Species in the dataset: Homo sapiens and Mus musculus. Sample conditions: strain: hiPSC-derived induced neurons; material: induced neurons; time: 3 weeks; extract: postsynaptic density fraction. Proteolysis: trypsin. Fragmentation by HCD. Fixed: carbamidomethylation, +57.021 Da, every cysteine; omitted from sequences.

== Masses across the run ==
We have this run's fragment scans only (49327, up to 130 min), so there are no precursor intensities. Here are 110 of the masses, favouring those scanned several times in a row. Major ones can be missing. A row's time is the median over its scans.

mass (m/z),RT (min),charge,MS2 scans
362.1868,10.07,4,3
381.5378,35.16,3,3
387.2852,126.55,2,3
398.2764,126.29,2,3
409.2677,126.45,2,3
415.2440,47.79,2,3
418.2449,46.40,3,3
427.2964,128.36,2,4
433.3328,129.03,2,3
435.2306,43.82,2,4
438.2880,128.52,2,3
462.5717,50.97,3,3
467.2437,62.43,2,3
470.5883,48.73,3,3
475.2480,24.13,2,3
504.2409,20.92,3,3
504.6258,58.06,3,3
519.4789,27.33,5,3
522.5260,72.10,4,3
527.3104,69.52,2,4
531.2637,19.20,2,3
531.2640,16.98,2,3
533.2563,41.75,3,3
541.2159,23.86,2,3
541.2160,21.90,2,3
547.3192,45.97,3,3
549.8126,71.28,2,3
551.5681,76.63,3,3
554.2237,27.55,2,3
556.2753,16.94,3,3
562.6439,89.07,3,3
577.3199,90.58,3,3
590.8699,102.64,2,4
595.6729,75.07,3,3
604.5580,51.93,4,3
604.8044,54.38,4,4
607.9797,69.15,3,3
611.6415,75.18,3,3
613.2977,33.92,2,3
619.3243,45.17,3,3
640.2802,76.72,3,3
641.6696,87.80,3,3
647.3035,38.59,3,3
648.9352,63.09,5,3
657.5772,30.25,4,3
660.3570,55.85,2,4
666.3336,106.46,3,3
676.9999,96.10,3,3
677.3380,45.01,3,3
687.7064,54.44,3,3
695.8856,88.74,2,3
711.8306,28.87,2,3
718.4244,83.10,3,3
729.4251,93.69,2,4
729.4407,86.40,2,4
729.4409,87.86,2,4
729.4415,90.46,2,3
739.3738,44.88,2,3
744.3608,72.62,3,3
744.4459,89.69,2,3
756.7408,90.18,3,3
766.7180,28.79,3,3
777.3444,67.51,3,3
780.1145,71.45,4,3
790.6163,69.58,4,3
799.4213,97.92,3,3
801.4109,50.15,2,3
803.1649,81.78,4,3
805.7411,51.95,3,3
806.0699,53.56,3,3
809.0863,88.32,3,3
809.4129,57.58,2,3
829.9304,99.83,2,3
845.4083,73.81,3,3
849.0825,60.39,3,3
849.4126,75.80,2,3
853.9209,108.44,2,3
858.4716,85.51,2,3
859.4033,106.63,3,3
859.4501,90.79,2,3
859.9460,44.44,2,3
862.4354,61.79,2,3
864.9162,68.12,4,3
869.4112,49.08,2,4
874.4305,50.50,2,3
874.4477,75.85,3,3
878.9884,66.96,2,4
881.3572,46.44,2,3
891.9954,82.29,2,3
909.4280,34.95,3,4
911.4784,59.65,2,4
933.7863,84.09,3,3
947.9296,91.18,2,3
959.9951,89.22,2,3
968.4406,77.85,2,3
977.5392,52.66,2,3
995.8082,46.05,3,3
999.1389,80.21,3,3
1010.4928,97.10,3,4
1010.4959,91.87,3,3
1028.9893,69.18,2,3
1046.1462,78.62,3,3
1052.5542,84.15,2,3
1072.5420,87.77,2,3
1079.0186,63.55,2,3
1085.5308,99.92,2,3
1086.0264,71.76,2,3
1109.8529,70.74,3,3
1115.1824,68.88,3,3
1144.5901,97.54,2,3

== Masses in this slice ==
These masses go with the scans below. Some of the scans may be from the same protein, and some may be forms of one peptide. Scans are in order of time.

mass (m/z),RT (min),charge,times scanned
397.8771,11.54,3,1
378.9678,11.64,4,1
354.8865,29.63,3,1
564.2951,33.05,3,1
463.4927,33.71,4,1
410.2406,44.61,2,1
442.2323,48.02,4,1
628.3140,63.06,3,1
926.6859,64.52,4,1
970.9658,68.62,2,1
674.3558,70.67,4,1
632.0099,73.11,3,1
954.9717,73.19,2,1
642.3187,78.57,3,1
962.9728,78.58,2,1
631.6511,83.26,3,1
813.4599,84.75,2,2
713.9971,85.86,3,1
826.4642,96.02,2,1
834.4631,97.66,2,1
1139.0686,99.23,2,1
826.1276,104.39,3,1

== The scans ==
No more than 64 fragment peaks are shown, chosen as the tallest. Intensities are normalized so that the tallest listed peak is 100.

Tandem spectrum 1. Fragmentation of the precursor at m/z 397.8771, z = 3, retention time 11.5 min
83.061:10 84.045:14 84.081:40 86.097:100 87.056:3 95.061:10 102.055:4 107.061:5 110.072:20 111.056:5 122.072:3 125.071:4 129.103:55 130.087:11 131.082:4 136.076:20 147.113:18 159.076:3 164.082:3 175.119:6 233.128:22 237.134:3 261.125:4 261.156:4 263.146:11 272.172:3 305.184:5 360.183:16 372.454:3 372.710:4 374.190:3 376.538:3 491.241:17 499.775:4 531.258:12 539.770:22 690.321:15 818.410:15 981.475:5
Likeliest peptide: IPYKYEHNK
How sure: 0.99
From: Guanine nucleotide-binding protein G(q) subunit alpha (GNAQ, P50148)
Annotation: 84.045 = imm E-H2O; 84.081 = imm K-NH3; 86.097 = imm L/I; 87.056 = imm N; 102.055 = imm E; 110.072 = imm H; 129.103 = y1-H2O; 130.087 = y1-NH3; 131.082 = y2^2; 136.076 = imm Y; 147.113 = y1; 233.128 = internal PY-CO; 261.125 = internal PY; 261.156 = y2; 360.183 = y8^3; 491.241 = y7^2; 531.258 = y8-NH3^2; 539.770 = y8^2; 690.321 = y5; 818.410 = y6; 981.475 = y7

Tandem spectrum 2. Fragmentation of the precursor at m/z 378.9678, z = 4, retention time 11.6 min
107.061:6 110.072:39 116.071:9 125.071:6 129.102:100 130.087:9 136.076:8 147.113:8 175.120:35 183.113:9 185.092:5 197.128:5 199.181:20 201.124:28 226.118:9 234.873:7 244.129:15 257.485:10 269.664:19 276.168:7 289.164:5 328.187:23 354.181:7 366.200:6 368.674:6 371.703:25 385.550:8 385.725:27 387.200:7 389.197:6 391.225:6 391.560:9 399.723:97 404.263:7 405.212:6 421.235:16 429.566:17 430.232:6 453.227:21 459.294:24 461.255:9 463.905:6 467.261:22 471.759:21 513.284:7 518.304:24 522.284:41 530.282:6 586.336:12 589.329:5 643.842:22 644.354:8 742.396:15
Likeliest peptide: LLDKTTVSHNTKR
How sure: 0.99
From: NADH-cytochrome b5 reductase 1 (CYB5R1, Q9UHQ9)
Annotation: 110.072 = imm H; 175.120 = y1; 183.113 = internal TV-H2O; 199.181 = a2; 201.124 = internal TV; 244.129 = internal DK; 328.187 = y5^2; 371.703 = y6^2; 391.225 = y10^3; 404.263 = y3; 421.235 = y7^2; 429.566 = y11^3; 467.261 = y12^3; 471.759 = y8^2; 513.284 = y9-H2O^2; 518.304 = y4; 522.284 = y9^2; 586.336 = y10^2; 643.842 = y11^2; 742.396 = y6

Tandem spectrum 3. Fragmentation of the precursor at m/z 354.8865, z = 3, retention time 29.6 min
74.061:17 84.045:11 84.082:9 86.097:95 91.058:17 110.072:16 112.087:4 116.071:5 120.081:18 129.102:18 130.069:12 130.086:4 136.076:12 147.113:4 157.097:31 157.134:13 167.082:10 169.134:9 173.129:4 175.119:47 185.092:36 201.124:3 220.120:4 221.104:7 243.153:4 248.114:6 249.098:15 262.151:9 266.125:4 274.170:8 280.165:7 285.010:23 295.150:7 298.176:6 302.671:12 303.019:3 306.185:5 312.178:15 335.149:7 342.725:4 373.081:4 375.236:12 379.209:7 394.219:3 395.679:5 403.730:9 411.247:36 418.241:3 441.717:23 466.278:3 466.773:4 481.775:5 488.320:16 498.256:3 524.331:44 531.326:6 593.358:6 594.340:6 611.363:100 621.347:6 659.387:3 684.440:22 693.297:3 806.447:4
Likeliest peptide: LQHPVLLSR
How sure: 0.99
From: Low-density lipoprotein receptor class A domain-containing protein 3 (LDLRAD3, Q86YD5)
Annotation: 84.045 = imm Q-NH3; 86.097 = imm L/I; 110.072 = imm H; 112.087 = imm R-NH3; 175.119 = y1; 262.151 = y2; 342.725 = y6^2; 375.236 = y3; 379.209 = b3; 466.278 = y8-H2O^2; 466.773 = y8-NH3^2; 488.320 = y4; 684.440 = y6

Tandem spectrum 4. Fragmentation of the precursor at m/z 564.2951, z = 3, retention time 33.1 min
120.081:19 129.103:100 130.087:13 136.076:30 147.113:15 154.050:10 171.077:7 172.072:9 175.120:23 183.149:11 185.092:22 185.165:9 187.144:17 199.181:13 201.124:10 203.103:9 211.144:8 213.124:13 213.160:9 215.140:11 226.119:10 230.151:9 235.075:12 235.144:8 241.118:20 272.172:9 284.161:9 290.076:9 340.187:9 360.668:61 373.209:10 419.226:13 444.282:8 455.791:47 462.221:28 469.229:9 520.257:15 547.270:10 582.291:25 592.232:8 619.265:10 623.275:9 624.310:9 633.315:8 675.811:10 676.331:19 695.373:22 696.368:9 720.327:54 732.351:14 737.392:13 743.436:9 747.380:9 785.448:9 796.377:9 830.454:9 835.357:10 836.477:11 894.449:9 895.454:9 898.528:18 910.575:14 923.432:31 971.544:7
Likeliest peptide: KVLISDSLDPCCRK
How sure: 0.99
From: D-3-phosphoglycerate dehydrogenase (PHGDH, O43175)
Annotation: 129.103 = y1-H2O; 130.087 = y1-NH3; 147.113 = y1; 211.144 = b2-NH3; 360.668 = y5^2; 619.265 = y10^2; 623.275 = y4; 675.811 = y11^2; 720.327 = y5; 732.351 = y12^2; 743.436 = b7; 835.357 = y6; 971.544 = b9

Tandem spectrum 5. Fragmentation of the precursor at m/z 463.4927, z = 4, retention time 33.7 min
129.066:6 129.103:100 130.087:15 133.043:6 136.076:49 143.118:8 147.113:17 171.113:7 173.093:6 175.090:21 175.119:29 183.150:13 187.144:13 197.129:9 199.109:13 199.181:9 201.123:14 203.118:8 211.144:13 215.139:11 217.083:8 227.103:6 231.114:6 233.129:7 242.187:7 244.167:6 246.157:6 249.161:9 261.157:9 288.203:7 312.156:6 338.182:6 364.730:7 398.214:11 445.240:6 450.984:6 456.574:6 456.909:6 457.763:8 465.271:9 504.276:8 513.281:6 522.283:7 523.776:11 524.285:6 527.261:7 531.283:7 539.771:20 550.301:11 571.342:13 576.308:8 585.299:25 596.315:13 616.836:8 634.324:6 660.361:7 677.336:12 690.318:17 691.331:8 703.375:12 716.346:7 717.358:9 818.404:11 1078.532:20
Against scan 1, the neutral mass is about 659.33 Da heavier. Recurring here: that scan's y1, y2, y5, y6 and y8^2.
Likeliest peptide: AMDTLKIPYKYEHNK
How sure: 0.99
From: Guanine nucleotide-binding protein G(q) subunit alpha (GNAQ, P50148)
Annotation: 129.103 = y1-H2O; 130.087 = y1-NH3; 136.076 = imm Y; 147.113 = y1; 175.090 = a2; 261.157 = y2; 398.214 = y3; 527.261 = y4; 539.771 = y8^2; 550.301 = y13^3; 596.315 = y9^2; 660.361 = y10^2; 690.318 = y5; 818.404 = y6; 1078.532 = y8

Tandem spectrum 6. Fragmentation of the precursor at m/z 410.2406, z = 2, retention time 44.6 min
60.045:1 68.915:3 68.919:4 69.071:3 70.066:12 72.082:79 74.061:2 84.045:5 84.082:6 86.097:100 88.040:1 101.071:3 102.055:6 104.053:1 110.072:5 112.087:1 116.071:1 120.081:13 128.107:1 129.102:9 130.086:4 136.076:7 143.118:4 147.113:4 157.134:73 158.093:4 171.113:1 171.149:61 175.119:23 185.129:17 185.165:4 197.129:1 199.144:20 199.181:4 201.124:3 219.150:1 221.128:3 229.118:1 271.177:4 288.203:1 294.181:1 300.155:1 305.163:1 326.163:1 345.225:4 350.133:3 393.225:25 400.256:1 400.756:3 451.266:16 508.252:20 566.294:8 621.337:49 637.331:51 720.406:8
Likeliest peptide: unassigned

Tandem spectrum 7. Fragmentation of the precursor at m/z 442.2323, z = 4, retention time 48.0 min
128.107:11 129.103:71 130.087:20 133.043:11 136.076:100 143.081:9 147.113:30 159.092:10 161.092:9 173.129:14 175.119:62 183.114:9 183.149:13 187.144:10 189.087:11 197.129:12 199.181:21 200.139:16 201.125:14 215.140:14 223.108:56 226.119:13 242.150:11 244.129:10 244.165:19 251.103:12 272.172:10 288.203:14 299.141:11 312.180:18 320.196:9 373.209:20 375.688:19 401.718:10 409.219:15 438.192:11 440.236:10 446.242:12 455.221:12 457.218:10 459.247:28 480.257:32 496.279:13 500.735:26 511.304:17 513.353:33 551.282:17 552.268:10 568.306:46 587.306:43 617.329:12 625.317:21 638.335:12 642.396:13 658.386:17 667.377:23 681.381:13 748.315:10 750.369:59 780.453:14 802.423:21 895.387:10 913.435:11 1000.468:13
Likeliest peptide: NPKDLVVSYYQFHR
How sure: 0.99
From: Sulfotransferase 4A1 (SULT4A1, Q9BR01)
Annotation: 136.076 = imm Y; 175.119 = y1; 312.180 = y2; 375.688 = y5^2; 438.192 = b4-NH3; 455.221 = b4; 457.218 = y6^2; 459.247 = y3; 500.735 = y7^2; 568.306 = b5; 587.306 = y4; 667.377 = b6; 750.369 = y5; 913.435 = y6; 1000.468 = y7

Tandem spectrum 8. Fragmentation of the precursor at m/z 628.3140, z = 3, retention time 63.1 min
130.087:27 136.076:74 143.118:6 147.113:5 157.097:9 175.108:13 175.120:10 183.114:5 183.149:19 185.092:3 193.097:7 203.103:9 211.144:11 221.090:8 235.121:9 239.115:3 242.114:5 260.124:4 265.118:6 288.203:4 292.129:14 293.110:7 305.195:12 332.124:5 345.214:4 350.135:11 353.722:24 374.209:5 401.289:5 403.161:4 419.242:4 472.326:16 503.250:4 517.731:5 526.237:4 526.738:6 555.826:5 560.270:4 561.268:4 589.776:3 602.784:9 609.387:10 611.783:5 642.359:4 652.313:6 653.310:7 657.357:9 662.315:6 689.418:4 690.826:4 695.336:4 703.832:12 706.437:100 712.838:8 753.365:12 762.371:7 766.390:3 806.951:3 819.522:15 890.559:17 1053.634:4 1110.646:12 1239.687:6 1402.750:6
Likeliest peptide: KSASEGTTLSSEDRSTPK picked at isotope +2
How sure: 0.50
Runners-up: something unlisted [0.50]
From: Tubulin monoglutamylase TTLL4 (Ttll4, Q80UG8, Mus musculus), if the peptide is right
Annotation: 130.087 = y1-NH3; 147.113 = y1; 345.214 = y3; 374.209 = b4; 503.250 = b5; 560.270 = b6; 561.268 = b6 M+1; 589.776 = b12^2; 762.371 = b8

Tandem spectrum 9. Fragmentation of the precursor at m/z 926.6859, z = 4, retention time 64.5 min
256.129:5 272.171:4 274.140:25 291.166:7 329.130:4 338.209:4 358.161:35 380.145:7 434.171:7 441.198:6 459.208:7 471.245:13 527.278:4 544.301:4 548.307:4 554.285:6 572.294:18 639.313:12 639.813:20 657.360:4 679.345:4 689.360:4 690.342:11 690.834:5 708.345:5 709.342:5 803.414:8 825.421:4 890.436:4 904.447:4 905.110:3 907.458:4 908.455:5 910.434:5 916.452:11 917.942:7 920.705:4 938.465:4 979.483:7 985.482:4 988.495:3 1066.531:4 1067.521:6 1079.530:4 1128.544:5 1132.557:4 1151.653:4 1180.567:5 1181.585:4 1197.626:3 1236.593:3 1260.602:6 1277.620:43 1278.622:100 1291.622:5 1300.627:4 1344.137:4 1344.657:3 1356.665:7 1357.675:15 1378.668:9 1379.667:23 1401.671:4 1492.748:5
Likeliest peptide: unassigned

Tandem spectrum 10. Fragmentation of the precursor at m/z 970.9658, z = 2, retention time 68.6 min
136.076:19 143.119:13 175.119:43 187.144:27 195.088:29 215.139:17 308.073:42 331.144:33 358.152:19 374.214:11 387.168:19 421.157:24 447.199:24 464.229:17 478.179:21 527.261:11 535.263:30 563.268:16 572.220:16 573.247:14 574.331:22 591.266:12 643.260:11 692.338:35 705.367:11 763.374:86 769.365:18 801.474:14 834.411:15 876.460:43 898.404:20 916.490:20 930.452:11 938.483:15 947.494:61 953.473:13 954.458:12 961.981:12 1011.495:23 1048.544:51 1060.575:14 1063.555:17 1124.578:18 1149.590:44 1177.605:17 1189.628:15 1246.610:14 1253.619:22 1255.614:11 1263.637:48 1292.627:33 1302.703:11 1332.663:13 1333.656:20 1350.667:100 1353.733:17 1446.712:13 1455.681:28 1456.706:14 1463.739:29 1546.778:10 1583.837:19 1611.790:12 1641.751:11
Likeliest peptide: AVCM(+15.99)LSNTTAIVEAW(+31.99)AR
How sure: 0.90
From: Tubulin alpha chain-like 3 (Tubal3, Q3UX10, Mus musculus)
Annotation: 143.119 = a2; 175.119 = y1; 308.073 = internal CM(+15.99); 331.144 = b3; 421.157 = internal CM(+15.99)L; 447.199 = y3-NH3; 464.229 = y3; 478.179 = b4; 527.261 = b5-CH4SO; 535.263 = y4; 563.268 = a5; 591.266 = b5; 763.374 = y6; 876.460 = y7; 947.494 = y8; 1048.544 = y9; 1149.590 = y10; 1246.610 = y11-NH3; 1263.637 = y11; 1332.663 = y12-H2O; 1333.656 = y12-H2O M+1; 1350.667 = y12; 1446.712 = y13-NH3; 1463.739 = y13; 1546.778 = y14-CH4SO

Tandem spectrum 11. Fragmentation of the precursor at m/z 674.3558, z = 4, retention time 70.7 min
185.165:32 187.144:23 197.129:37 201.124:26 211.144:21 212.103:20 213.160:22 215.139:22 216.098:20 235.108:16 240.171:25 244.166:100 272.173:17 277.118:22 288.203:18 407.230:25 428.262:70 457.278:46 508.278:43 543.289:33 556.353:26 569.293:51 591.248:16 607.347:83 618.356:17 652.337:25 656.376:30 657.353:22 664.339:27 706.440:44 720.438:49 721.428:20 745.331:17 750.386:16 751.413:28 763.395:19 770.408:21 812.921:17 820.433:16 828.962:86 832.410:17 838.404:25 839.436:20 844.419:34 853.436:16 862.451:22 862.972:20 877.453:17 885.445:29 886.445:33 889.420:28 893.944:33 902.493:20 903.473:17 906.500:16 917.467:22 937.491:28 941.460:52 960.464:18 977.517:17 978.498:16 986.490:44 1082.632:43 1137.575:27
Likeliest peptide: GKM(+15.99)EEIANFPVRPSDVWIVTYPK picked at isotope +2
How sure: 0.90
From: Sulfotransferase 4A1 (SULT4A1, Q9BR01)
Annotation: 244.166 = y2; 407.230 = y3; 508.278 = y4; 591.248 = b5; 607.347 = y5; 720.438 = y6; 828.962 = y14^2; 844.419 = b15^2; 885.445 = b16-NH3^2; 889.420 = b8; 893.944 = b16^2; 902.493 = y15^2; 906.500 = y7

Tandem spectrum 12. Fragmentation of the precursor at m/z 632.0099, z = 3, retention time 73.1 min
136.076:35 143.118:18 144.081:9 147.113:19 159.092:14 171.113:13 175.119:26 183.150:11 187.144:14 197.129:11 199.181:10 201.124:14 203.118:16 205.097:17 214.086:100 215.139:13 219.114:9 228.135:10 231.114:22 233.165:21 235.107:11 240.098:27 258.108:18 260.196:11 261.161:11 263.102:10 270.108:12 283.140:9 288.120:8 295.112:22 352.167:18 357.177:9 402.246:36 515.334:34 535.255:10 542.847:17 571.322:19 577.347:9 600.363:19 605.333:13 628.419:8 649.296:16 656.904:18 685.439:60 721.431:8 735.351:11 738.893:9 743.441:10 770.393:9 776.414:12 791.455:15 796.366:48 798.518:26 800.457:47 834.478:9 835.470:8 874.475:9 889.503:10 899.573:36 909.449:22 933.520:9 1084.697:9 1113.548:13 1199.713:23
Likeliest peptide: FM(+15.99)GTELN(+0.98)GKTLGILGLGR
How sure: 0.99
From: D-3-phosphoglycerate dehydrogenase (PHGDH, O43175)
Annotation: 175.119 = y1; 228.135 = internal GLG; 231.114 = b2-CH4SO; 270.108 = internal GTE-H2O; 288.120 = internal GTE; 295.112 = b2; 402.246 = y4; 515.334 = y5; 542.847 = y11^2; 600.363 = y12^2; 628.419 = y6; 656.904 = y13^2; 685.439 = y7; 721.431 = y14^2; 791.455 = y16-H2O^2; 798.518 = y8; 800.457 = y16^2; 899.573 = y9; 1084.697 = y11; 1199.713 = y12

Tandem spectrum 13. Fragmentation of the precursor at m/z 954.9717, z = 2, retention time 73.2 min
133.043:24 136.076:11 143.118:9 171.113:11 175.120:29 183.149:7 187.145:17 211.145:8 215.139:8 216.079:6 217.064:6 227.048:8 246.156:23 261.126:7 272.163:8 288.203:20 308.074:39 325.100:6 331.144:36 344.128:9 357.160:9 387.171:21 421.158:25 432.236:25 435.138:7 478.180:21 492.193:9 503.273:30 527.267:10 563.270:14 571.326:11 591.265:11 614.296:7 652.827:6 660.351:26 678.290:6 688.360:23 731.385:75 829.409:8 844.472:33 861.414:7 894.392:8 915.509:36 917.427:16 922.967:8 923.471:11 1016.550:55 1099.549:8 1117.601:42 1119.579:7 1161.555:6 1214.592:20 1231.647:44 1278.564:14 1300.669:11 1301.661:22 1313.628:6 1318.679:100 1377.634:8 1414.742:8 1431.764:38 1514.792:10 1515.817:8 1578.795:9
Relative to scan 10, this peptide measures about 31.99 Da lighter. Shared peaks include that scan's b3, b4, b5 and y1. Moved by the same mass: scan 10's y3 to 432.236, y4 to 503.273, y6 to 731.385, y7 to 844.472, y8 to 915.509.
Likeliest peptide: AVCM(+15.99)LSNTTAIVEAWAR
How sure: 0.99
From: Tubulin alpha chain-like 3 (Tubal3, Q3UX10, Mus musculus)
Annotation: 133.043 = imm C(cam); 143.118 = a2; 171.113 = b2; 175.120 = y1; 246.156 = y2; 261.126 = internal M(+15.99)L; 308.074 = internal CM(+15.99); 331.144 = b3; 421.158 = internal CM(+15.99)L; 432.236 = y3; 478.180 = b4; 503.273 = y4; 527.267 = b5-CH4SO; 563.270 = a5; 591.265 = b5; 614.296 = b6-CH4SO; 678.290 = b6; 731.385 = y6; 844.472 = y7; 915.509 = y8; 922.967 = precursor-CH4SO^2; 923.471 = precursor-CH4SO^2 M+1; 1016.550 = y9; 1117.601 = y10; 1231.647 = y11; 1300.669 = y12-H2O; 1301.661 = y12-NH3; 1318.679 = y12; 1414.742 = y13-NH3; 1431.764 = y13; 1514.792 = y14-CH4SO; 1578.795 = y14

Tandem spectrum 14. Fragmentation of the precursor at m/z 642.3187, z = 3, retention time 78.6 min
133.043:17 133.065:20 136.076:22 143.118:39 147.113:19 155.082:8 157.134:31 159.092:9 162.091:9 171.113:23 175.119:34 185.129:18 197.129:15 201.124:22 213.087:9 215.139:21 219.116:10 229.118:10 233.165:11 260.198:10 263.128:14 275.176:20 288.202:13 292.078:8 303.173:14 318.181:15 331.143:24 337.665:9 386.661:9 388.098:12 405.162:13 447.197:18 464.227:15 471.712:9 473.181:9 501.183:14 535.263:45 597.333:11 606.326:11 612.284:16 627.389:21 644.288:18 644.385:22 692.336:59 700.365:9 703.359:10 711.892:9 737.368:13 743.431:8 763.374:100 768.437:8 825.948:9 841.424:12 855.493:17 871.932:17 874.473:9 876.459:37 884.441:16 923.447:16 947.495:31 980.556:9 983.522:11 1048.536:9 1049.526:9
Compared with scan 10, this peptide measures about 15.98 Da lighter. Shared peaks include that scan's b3, y1, y3, y4, y6, y7, y8 and y9.
Likeliest peptide: AVCMLSNTTAIVEAW(+31.99)AR
How sure: 0.90
From: Tubulin alpha chain-like 3 (Tubal3, Q3UX10, Mus musculus)
Annotation: 133.043 = imm C(cam); 143.118 = a2; 159.092 = imm W; 171.113 = b2; 175.119 = y1; 331.143 = b3; 405.162 = internal CML; 447.197 = y3-NH3; 464.227 = y3; 535.263 = y4; 644.288 = b6-H2O; 763.374 = y6; 876.459 = y7; 947.495 = y8; 1048.536 = y9

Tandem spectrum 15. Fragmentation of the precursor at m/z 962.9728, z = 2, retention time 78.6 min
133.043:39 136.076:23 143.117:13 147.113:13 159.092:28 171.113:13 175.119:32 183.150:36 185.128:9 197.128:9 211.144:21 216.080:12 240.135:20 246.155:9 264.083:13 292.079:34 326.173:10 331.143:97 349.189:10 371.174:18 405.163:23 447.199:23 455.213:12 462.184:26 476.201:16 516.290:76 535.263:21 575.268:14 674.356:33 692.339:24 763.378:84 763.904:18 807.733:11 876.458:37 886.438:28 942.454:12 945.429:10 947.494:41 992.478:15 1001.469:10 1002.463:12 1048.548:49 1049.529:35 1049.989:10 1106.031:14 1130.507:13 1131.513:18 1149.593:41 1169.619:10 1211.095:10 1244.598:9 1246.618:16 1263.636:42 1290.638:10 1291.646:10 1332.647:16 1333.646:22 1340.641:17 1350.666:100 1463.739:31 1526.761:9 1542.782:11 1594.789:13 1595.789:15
The same neutral mass as scan 14, at another charge and at about the same time. Shared peaks include scan 14's b2, b3, y1, y4, y6, y7, y8 and y9.
Likeliest peptide: AVCMLSNTTAIVEAW(+31.99)AR
How sure: 0.90
From: Tubulin alpha chain-like 3 (Tubal3, Q3UX10, Mus musculus)
Annotation: 133.043 = imm C(cam); 143.117 = a2; 159.092 = imm W; 171.113 = b2; 175.119 = y1; 185.128 = internal AI; 246.155 = y2; 264.083 = internal CM-CO; 292.079 = internal CM; 331.143 = b3; 405.163 = internal CML; 447.199 = y3-NH3; 462.184 = b4; 535.263 = y4; 575.268 = b5; 763.378 = y6; 876.458 = y7; 947.494 = y8; 1048.548 = y9; 1149.593 = y10; 1244.598 = b12-NH3; 1246.618 = y11-NH3; 1263.636 = y11; 1332.647 = y12-H2O; 1333.646 = y12-NH3; 1350.666 = y12; 1463.739 = y13; 1594.789 = y14; 1595.789 = y14 M+1

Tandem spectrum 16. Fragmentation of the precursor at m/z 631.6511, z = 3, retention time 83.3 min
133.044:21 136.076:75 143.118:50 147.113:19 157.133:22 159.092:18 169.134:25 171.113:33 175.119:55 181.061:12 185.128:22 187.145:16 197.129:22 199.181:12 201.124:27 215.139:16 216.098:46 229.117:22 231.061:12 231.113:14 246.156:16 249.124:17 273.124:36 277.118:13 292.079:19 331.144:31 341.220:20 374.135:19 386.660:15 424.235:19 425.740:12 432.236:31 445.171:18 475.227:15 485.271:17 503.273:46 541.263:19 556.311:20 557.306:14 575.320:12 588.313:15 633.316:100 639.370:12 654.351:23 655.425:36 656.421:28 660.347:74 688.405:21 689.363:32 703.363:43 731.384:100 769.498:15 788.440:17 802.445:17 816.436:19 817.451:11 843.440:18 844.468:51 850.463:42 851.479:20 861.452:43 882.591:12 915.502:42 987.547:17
Compared with scan 13, this peptide measures about 16.00 Da lighter. Shared peaks include that scan's b3, y1, y2, y3, y4, y6, y7 and y8.
Likeliest peptide: AVCMLSNTTAIVEAWAR
How sure: 0.99
From: Tubulin alpha chain-like 3 (Tubal3, Q3UX10, Mus musculus)
Annotation: 133.044 = imm C(cam); 143.118 = a2; 159.092 = imm W; 171.113 = b2; 175.119 = y1; 246.156 = y2; 331.144 = b3; 432.236 = y3; 503.273 = y4; 731.384 = y6; 844.468 = y7; 915.502 = y8

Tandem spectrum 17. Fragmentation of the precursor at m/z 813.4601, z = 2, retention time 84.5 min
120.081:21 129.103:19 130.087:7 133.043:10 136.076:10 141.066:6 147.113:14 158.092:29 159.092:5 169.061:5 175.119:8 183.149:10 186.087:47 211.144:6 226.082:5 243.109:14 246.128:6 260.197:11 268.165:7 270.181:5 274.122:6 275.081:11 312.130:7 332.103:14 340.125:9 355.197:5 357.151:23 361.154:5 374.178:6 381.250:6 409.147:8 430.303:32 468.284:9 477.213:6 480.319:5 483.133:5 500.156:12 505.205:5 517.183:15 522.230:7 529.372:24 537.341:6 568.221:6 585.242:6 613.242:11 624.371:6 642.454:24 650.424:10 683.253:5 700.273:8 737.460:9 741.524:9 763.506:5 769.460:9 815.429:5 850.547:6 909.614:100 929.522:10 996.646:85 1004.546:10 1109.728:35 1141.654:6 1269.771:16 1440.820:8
Likeliest peptide: NAGNCLSPAVIVGLLK
How sure: 0.99
From: D-3-phosphoglycerate dehydrogenase (PHGDH, O43175)
Annotation: 129.103 = y1-H2O; 130.087 = y1-NH3; 133.043 = imm C(cam); 147.113 = y1; 158.092 = a2; 169.061 = b2-NH3; 186.087 = b2; 226.082 = b3-NH3; 243.109 = b3; 246.128 = internal CL-CO; 260.197 = y2; 268.165 = internal PAV; 270.181 = internal IVG; 274.122 = internal CL; 275.081 = internal NC; 332.103 = internal GNC; 340.125 = b4-NH3; 355.197 = internal SPAV; 357.151 = b4; 361.154 = internal CLS; 381.250 = internal PAVI; 430.303 = y4; 480.319 = internal PAVIV; 500.156 = b5-NH3; 517.183 = b5; 529.372 = y5; 537.341 = internal PAVIVG; 613.242 = b6-NH3; 642.454 = y6; 700.273 = b7-NH3; 741.524 = y7; 909.614 = y9; 996.646 = y10; 1109.728 = y11; 1269.771 = y12; 1440.820 = y14

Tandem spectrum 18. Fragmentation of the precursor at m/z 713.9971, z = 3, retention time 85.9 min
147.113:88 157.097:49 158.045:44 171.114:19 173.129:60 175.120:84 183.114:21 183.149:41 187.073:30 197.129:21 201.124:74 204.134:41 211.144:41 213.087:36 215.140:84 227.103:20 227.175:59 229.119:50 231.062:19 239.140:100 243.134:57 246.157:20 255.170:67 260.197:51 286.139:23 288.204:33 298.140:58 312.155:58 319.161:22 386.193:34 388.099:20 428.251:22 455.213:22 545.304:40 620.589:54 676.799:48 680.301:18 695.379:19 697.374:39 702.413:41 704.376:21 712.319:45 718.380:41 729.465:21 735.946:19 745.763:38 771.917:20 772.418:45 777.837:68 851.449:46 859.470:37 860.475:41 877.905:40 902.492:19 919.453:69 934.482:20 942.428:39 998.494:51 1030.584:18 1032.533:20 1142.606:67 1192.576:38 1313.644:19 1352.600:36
Likeliest peptide: (+42.01)-TLESIMACCLSEEAKEAR
How sure: 0.99
From: Guanine nucleotide-binding protein G(q) subunit alpha (GNAQ, P50148)
Annotation: 175.120 = y1; 239.140 = b2-H2O; 246.157 = y2; 386.193 = b3; 455.213 = b4-H2O; 676.799 = y11^2; 712.319 = y12^2; 777.837 = y13^2; 877.905 = y15^2; 919.453 = y8; 942.428 = y16^2; 1032.533 = y9; 1192.576 = y10; 1352.600 = y11

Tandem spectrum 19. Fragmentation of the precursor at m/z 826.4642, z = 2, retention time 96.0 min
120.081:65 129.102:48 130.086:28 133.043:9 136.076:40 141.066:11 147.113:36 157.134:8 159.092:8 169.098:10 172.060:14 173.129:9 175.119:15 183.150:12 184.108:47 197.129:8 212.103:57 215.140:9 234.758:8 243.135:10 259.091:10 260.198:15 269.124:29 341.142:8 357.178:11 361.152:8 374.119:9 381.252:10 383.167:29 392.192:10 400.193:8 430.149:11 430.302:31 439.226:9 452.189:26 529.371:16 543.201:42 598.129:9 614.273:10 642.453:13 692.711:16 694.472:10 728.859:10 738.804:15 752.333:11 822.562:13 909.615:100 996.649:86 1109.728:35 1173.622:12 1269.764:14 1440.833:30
Relative to scan 17, the neutral mass is about 26.01 Da heavier. Recurring here: that scan's y4, y5, y6, y9, y10, y11, y12 and y14. Moved by the same mass: scan 17's b2 to 212.103, b3 to 269.124, b4 to 383.167, b5 to 543.201.
Likeliest peptide: (+26.02)-NAGNCLSPAVIVGLLK
How sure: 0.90
From: D-3-phosphoglycerate dehydrogenase (PHGDH, O43175)
Annotation: 129.102 = y1-H2O; 130.086 = y1-NH3; 133.043 = imm C(cam); 141.066 = b1; 147.113 = y1; 169.098 = internal PA; 184.108 = a2; 212.103 = b2; 260.198 = y2; 269.124 = b3; 361.152 = internal CLS; 381.252 = internal PAVI; 383.167 = b4; 430.302 = y4; 529.371 = y5; 543.201 = b5; 642.453 = y6; 909.615 = y9; 996.649 = y10; 1109.728 = y11; 1269.764 = y12; 1440.833 = y14

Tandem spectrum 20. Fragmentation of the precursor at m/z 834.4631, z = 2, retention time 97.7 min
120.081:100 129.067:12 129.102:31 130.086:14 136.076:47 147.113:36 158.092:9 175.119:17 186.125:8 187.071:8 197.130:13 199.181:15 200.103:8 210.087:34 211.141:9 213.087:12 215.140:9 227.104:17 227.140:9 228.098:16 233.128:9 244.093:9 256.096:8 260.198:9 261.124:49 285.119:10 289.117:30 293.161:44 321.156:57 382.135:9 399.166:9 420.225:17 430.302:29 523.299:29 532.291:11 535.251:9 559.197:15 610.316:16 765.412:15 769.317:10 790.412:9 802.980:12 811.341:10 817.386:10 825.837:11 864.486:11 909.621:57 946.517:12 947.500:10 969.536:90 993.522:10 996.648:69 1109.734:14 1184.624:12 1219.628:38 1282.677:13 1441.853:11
Relative to scan 17, this peptide measures about 42.01 Da heavier. Shared peaks include that scan's y1, y2, y4, y9, y10 and y11. Moved by the same mass: that scan's b2 to 228.098, b3 to 285.119, b4 to 399.166, b5 to 559.197.
Likeliest peptide: (+42.01)-NAGNCLSPAVIVGLLK
How sure: 0.70
Runners-up: something unlisted [0.30]
From: D-3-phosphoglycerate dehydrogenase (PHGDH, O43175), if the peptide is right
Annotation: 129.067 = a1; 129.102 = y1-H2O; 130.086 = y1-NH3; 147.113 = y1; 200.103 = a2; 210.087 = b2-H2O; 228.098 = b2; 260.198 = y2; 285.119 = b3; 382.135 = b4-NH3; 399.166 = b4; 430.302 = y4; 559.197 = b5; 909.621 = y9; 996.648 = y10; 1109.734 = y11

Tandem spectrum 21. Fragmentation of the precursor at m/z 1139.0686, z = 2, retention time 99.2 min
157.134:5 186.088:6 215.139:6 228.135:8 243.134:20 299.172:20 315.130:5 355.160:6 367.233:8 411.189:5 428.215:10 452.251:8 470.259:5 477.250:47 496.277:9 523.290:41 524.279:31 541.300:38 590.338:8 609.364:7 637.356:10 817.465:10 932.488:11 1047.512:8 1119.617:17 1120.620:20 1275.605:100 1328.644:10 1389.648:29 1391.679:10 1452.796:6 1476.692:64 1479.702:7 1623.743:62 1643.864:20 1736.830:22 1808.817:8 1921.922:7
Likeliest peptide: ELLNALFSNPMDDNLICAVK
How sure: 0.99
From: Polyadenylate-binding protein-interacting protein 1 (PAIP1, Q9H074)
Annotation: 186.088 = internal NA; 215.139 = a2; 228.135 = internal LN; 243.134 = b2; 299.172 = internal LNA; 452.251 = b4-H2O; 470.259 = b4; 477.250 = y4; 523.290 = b5-H2O; 524.279 = b5-NH3; 541.300 = b5; 590.338 = y5; 637.356 = b6-NH3; 817.465 = y7; 932.488 = y8; 1047.512 = y9; 1275.605 = y11; 1328.644 = b12-NH3; 1389.648 = y12; 1476.692 = y13; 1623.743 = y14; 1736.830 = y15; 1921.922 = y17

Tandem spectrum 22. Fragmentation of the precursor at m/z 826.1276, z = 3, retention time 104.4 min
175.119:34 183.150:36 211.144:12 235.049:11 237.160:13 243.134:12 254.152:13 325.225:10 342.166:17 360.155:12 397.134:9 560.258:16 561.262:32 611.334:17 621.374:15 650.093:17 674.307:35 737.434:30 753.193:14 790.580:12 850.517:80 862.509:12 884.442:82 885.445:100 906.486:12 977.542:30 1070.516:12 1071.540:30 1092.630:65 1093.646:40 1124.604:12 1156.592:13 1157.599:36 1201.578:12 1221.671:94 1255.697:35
Likeliest peptide: (+26.02)-VRVPTTGIIEYPFDLQSVIFR
How sure: 0.25
Runners-up: something unlisted [0.75]
From: Guanine nucleotide-binding protein G(q) subunit alpha (GNAQ, P50148), if the peptide is right
Annotation: 175.119 = y1; 243.134 = internal IE; 360.155 = internal PFD; 611.334 = y10^2; 621.374 = y5; 737.434 = b7; 850.517 = b8; 862.509 = y7; 977.542 = y8; 1092.630 = b10; 1124.604 = y9; 1221.671 = y10; 1255.697 = b11

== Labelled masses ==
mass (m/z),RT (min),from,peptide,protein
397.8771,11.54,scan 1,IPYKYEHNK,GNAQ
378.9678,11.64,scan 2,LLDKTTVSHNTKR,CYB5R1
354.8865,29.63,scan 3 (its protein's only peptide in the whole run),LQHPVLLSR,LDLRAD3 (rests on one peptide)
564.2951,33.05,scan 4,KVLISDSLDPCCRK,PHGDH
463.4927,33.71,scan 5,AMDTLKIPYKYEHNK,GNAQ
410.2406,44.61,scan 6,not assigned,-
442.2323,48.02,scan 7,NPKDLVVSYYQFHR,SULT4A1
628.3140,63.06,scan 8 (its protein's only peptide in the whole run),KSASEGTTLSSEDRSTPK picked at isotope +2 (uncertain),"Ttll4, if the peptide is right (rests on one peptide)"
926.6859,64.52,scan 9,not assigned,-
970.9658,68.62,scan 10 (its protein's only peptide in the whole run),AVCM(+15.99)LSNTTAIVEAW(+31.99)AR,Tubal3 (rests on one peptide)
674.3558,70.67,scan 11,GKM(+15.99)EEIANFPVRPSDVWIVTYPK picked at isotope +2,SULT4A1
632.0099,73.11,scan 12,FM(+15.99)GTELN(+0.98)GKTLGILGLGR,PHGDH
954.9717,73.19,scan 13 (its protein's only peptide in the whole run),AVCM(+15.99)LSNTTAIVEAWAR,Tubal3 (rests on one peptide)
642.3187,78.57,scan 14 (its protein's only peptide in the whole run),AVCMLSNTTAIVEAW(+31.99)AR,Tubal3 (rests on one peptide)
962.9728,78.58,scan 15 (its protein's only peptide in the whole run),AVCMLSNTTAIVEAW(+31.99)AR,Tubal3 (rests on one peptide)
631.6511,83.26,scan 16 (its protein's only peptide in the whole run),AVCMLSNTTAIVEAWAR,Tubal3 (rests on one peptide)
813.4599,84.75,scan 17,NAGNCLSPAVIVGLLK,PHGDH
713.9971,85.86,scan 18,(+42.01)-TLESIMACCLSEEAKEAR,GNAQ
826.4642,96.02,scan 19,(+26.02)-NAGNCLSPAVIVGLLK,PHGDH
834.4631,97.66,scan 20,(+42.01)-NAGNCLSPAVIVGLLK (uncertain),"PHGDH, if the peptide is right"
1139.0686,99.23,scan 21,ELLNALFSNPMDDNLICAVK,PAIP1
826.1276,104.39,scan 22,(+26.02)-VRVPTTGIIEYPFDLQSVIFR (only a guess),"GNAQ, if the peptide is right"

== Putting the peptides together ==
- Scans 1, 5 and 18: 3 peptides of Guanine nucleotide-binding protein G(q) subunit alpha (GNAQ, P50148). These scans cover residues 2-19 and 93-107 of its 359 residues. Scan 22 may belong here too.
- Scans 4, 12, 17 and 19: 3 peptides of D-3-phosphoglycerate dehydrogenase (PHGDH, O43175). These scans cover residues 8-21, 138-155 and 365-380 of its 533 residues. Scan 20 may belong here too.
- Scans 7 and 11: 2 peptides of Sulfotransferase 4A1 (SULT4A1, Q9BR01). These scans cover residues 33-55 and 134-147 of its 284 residues.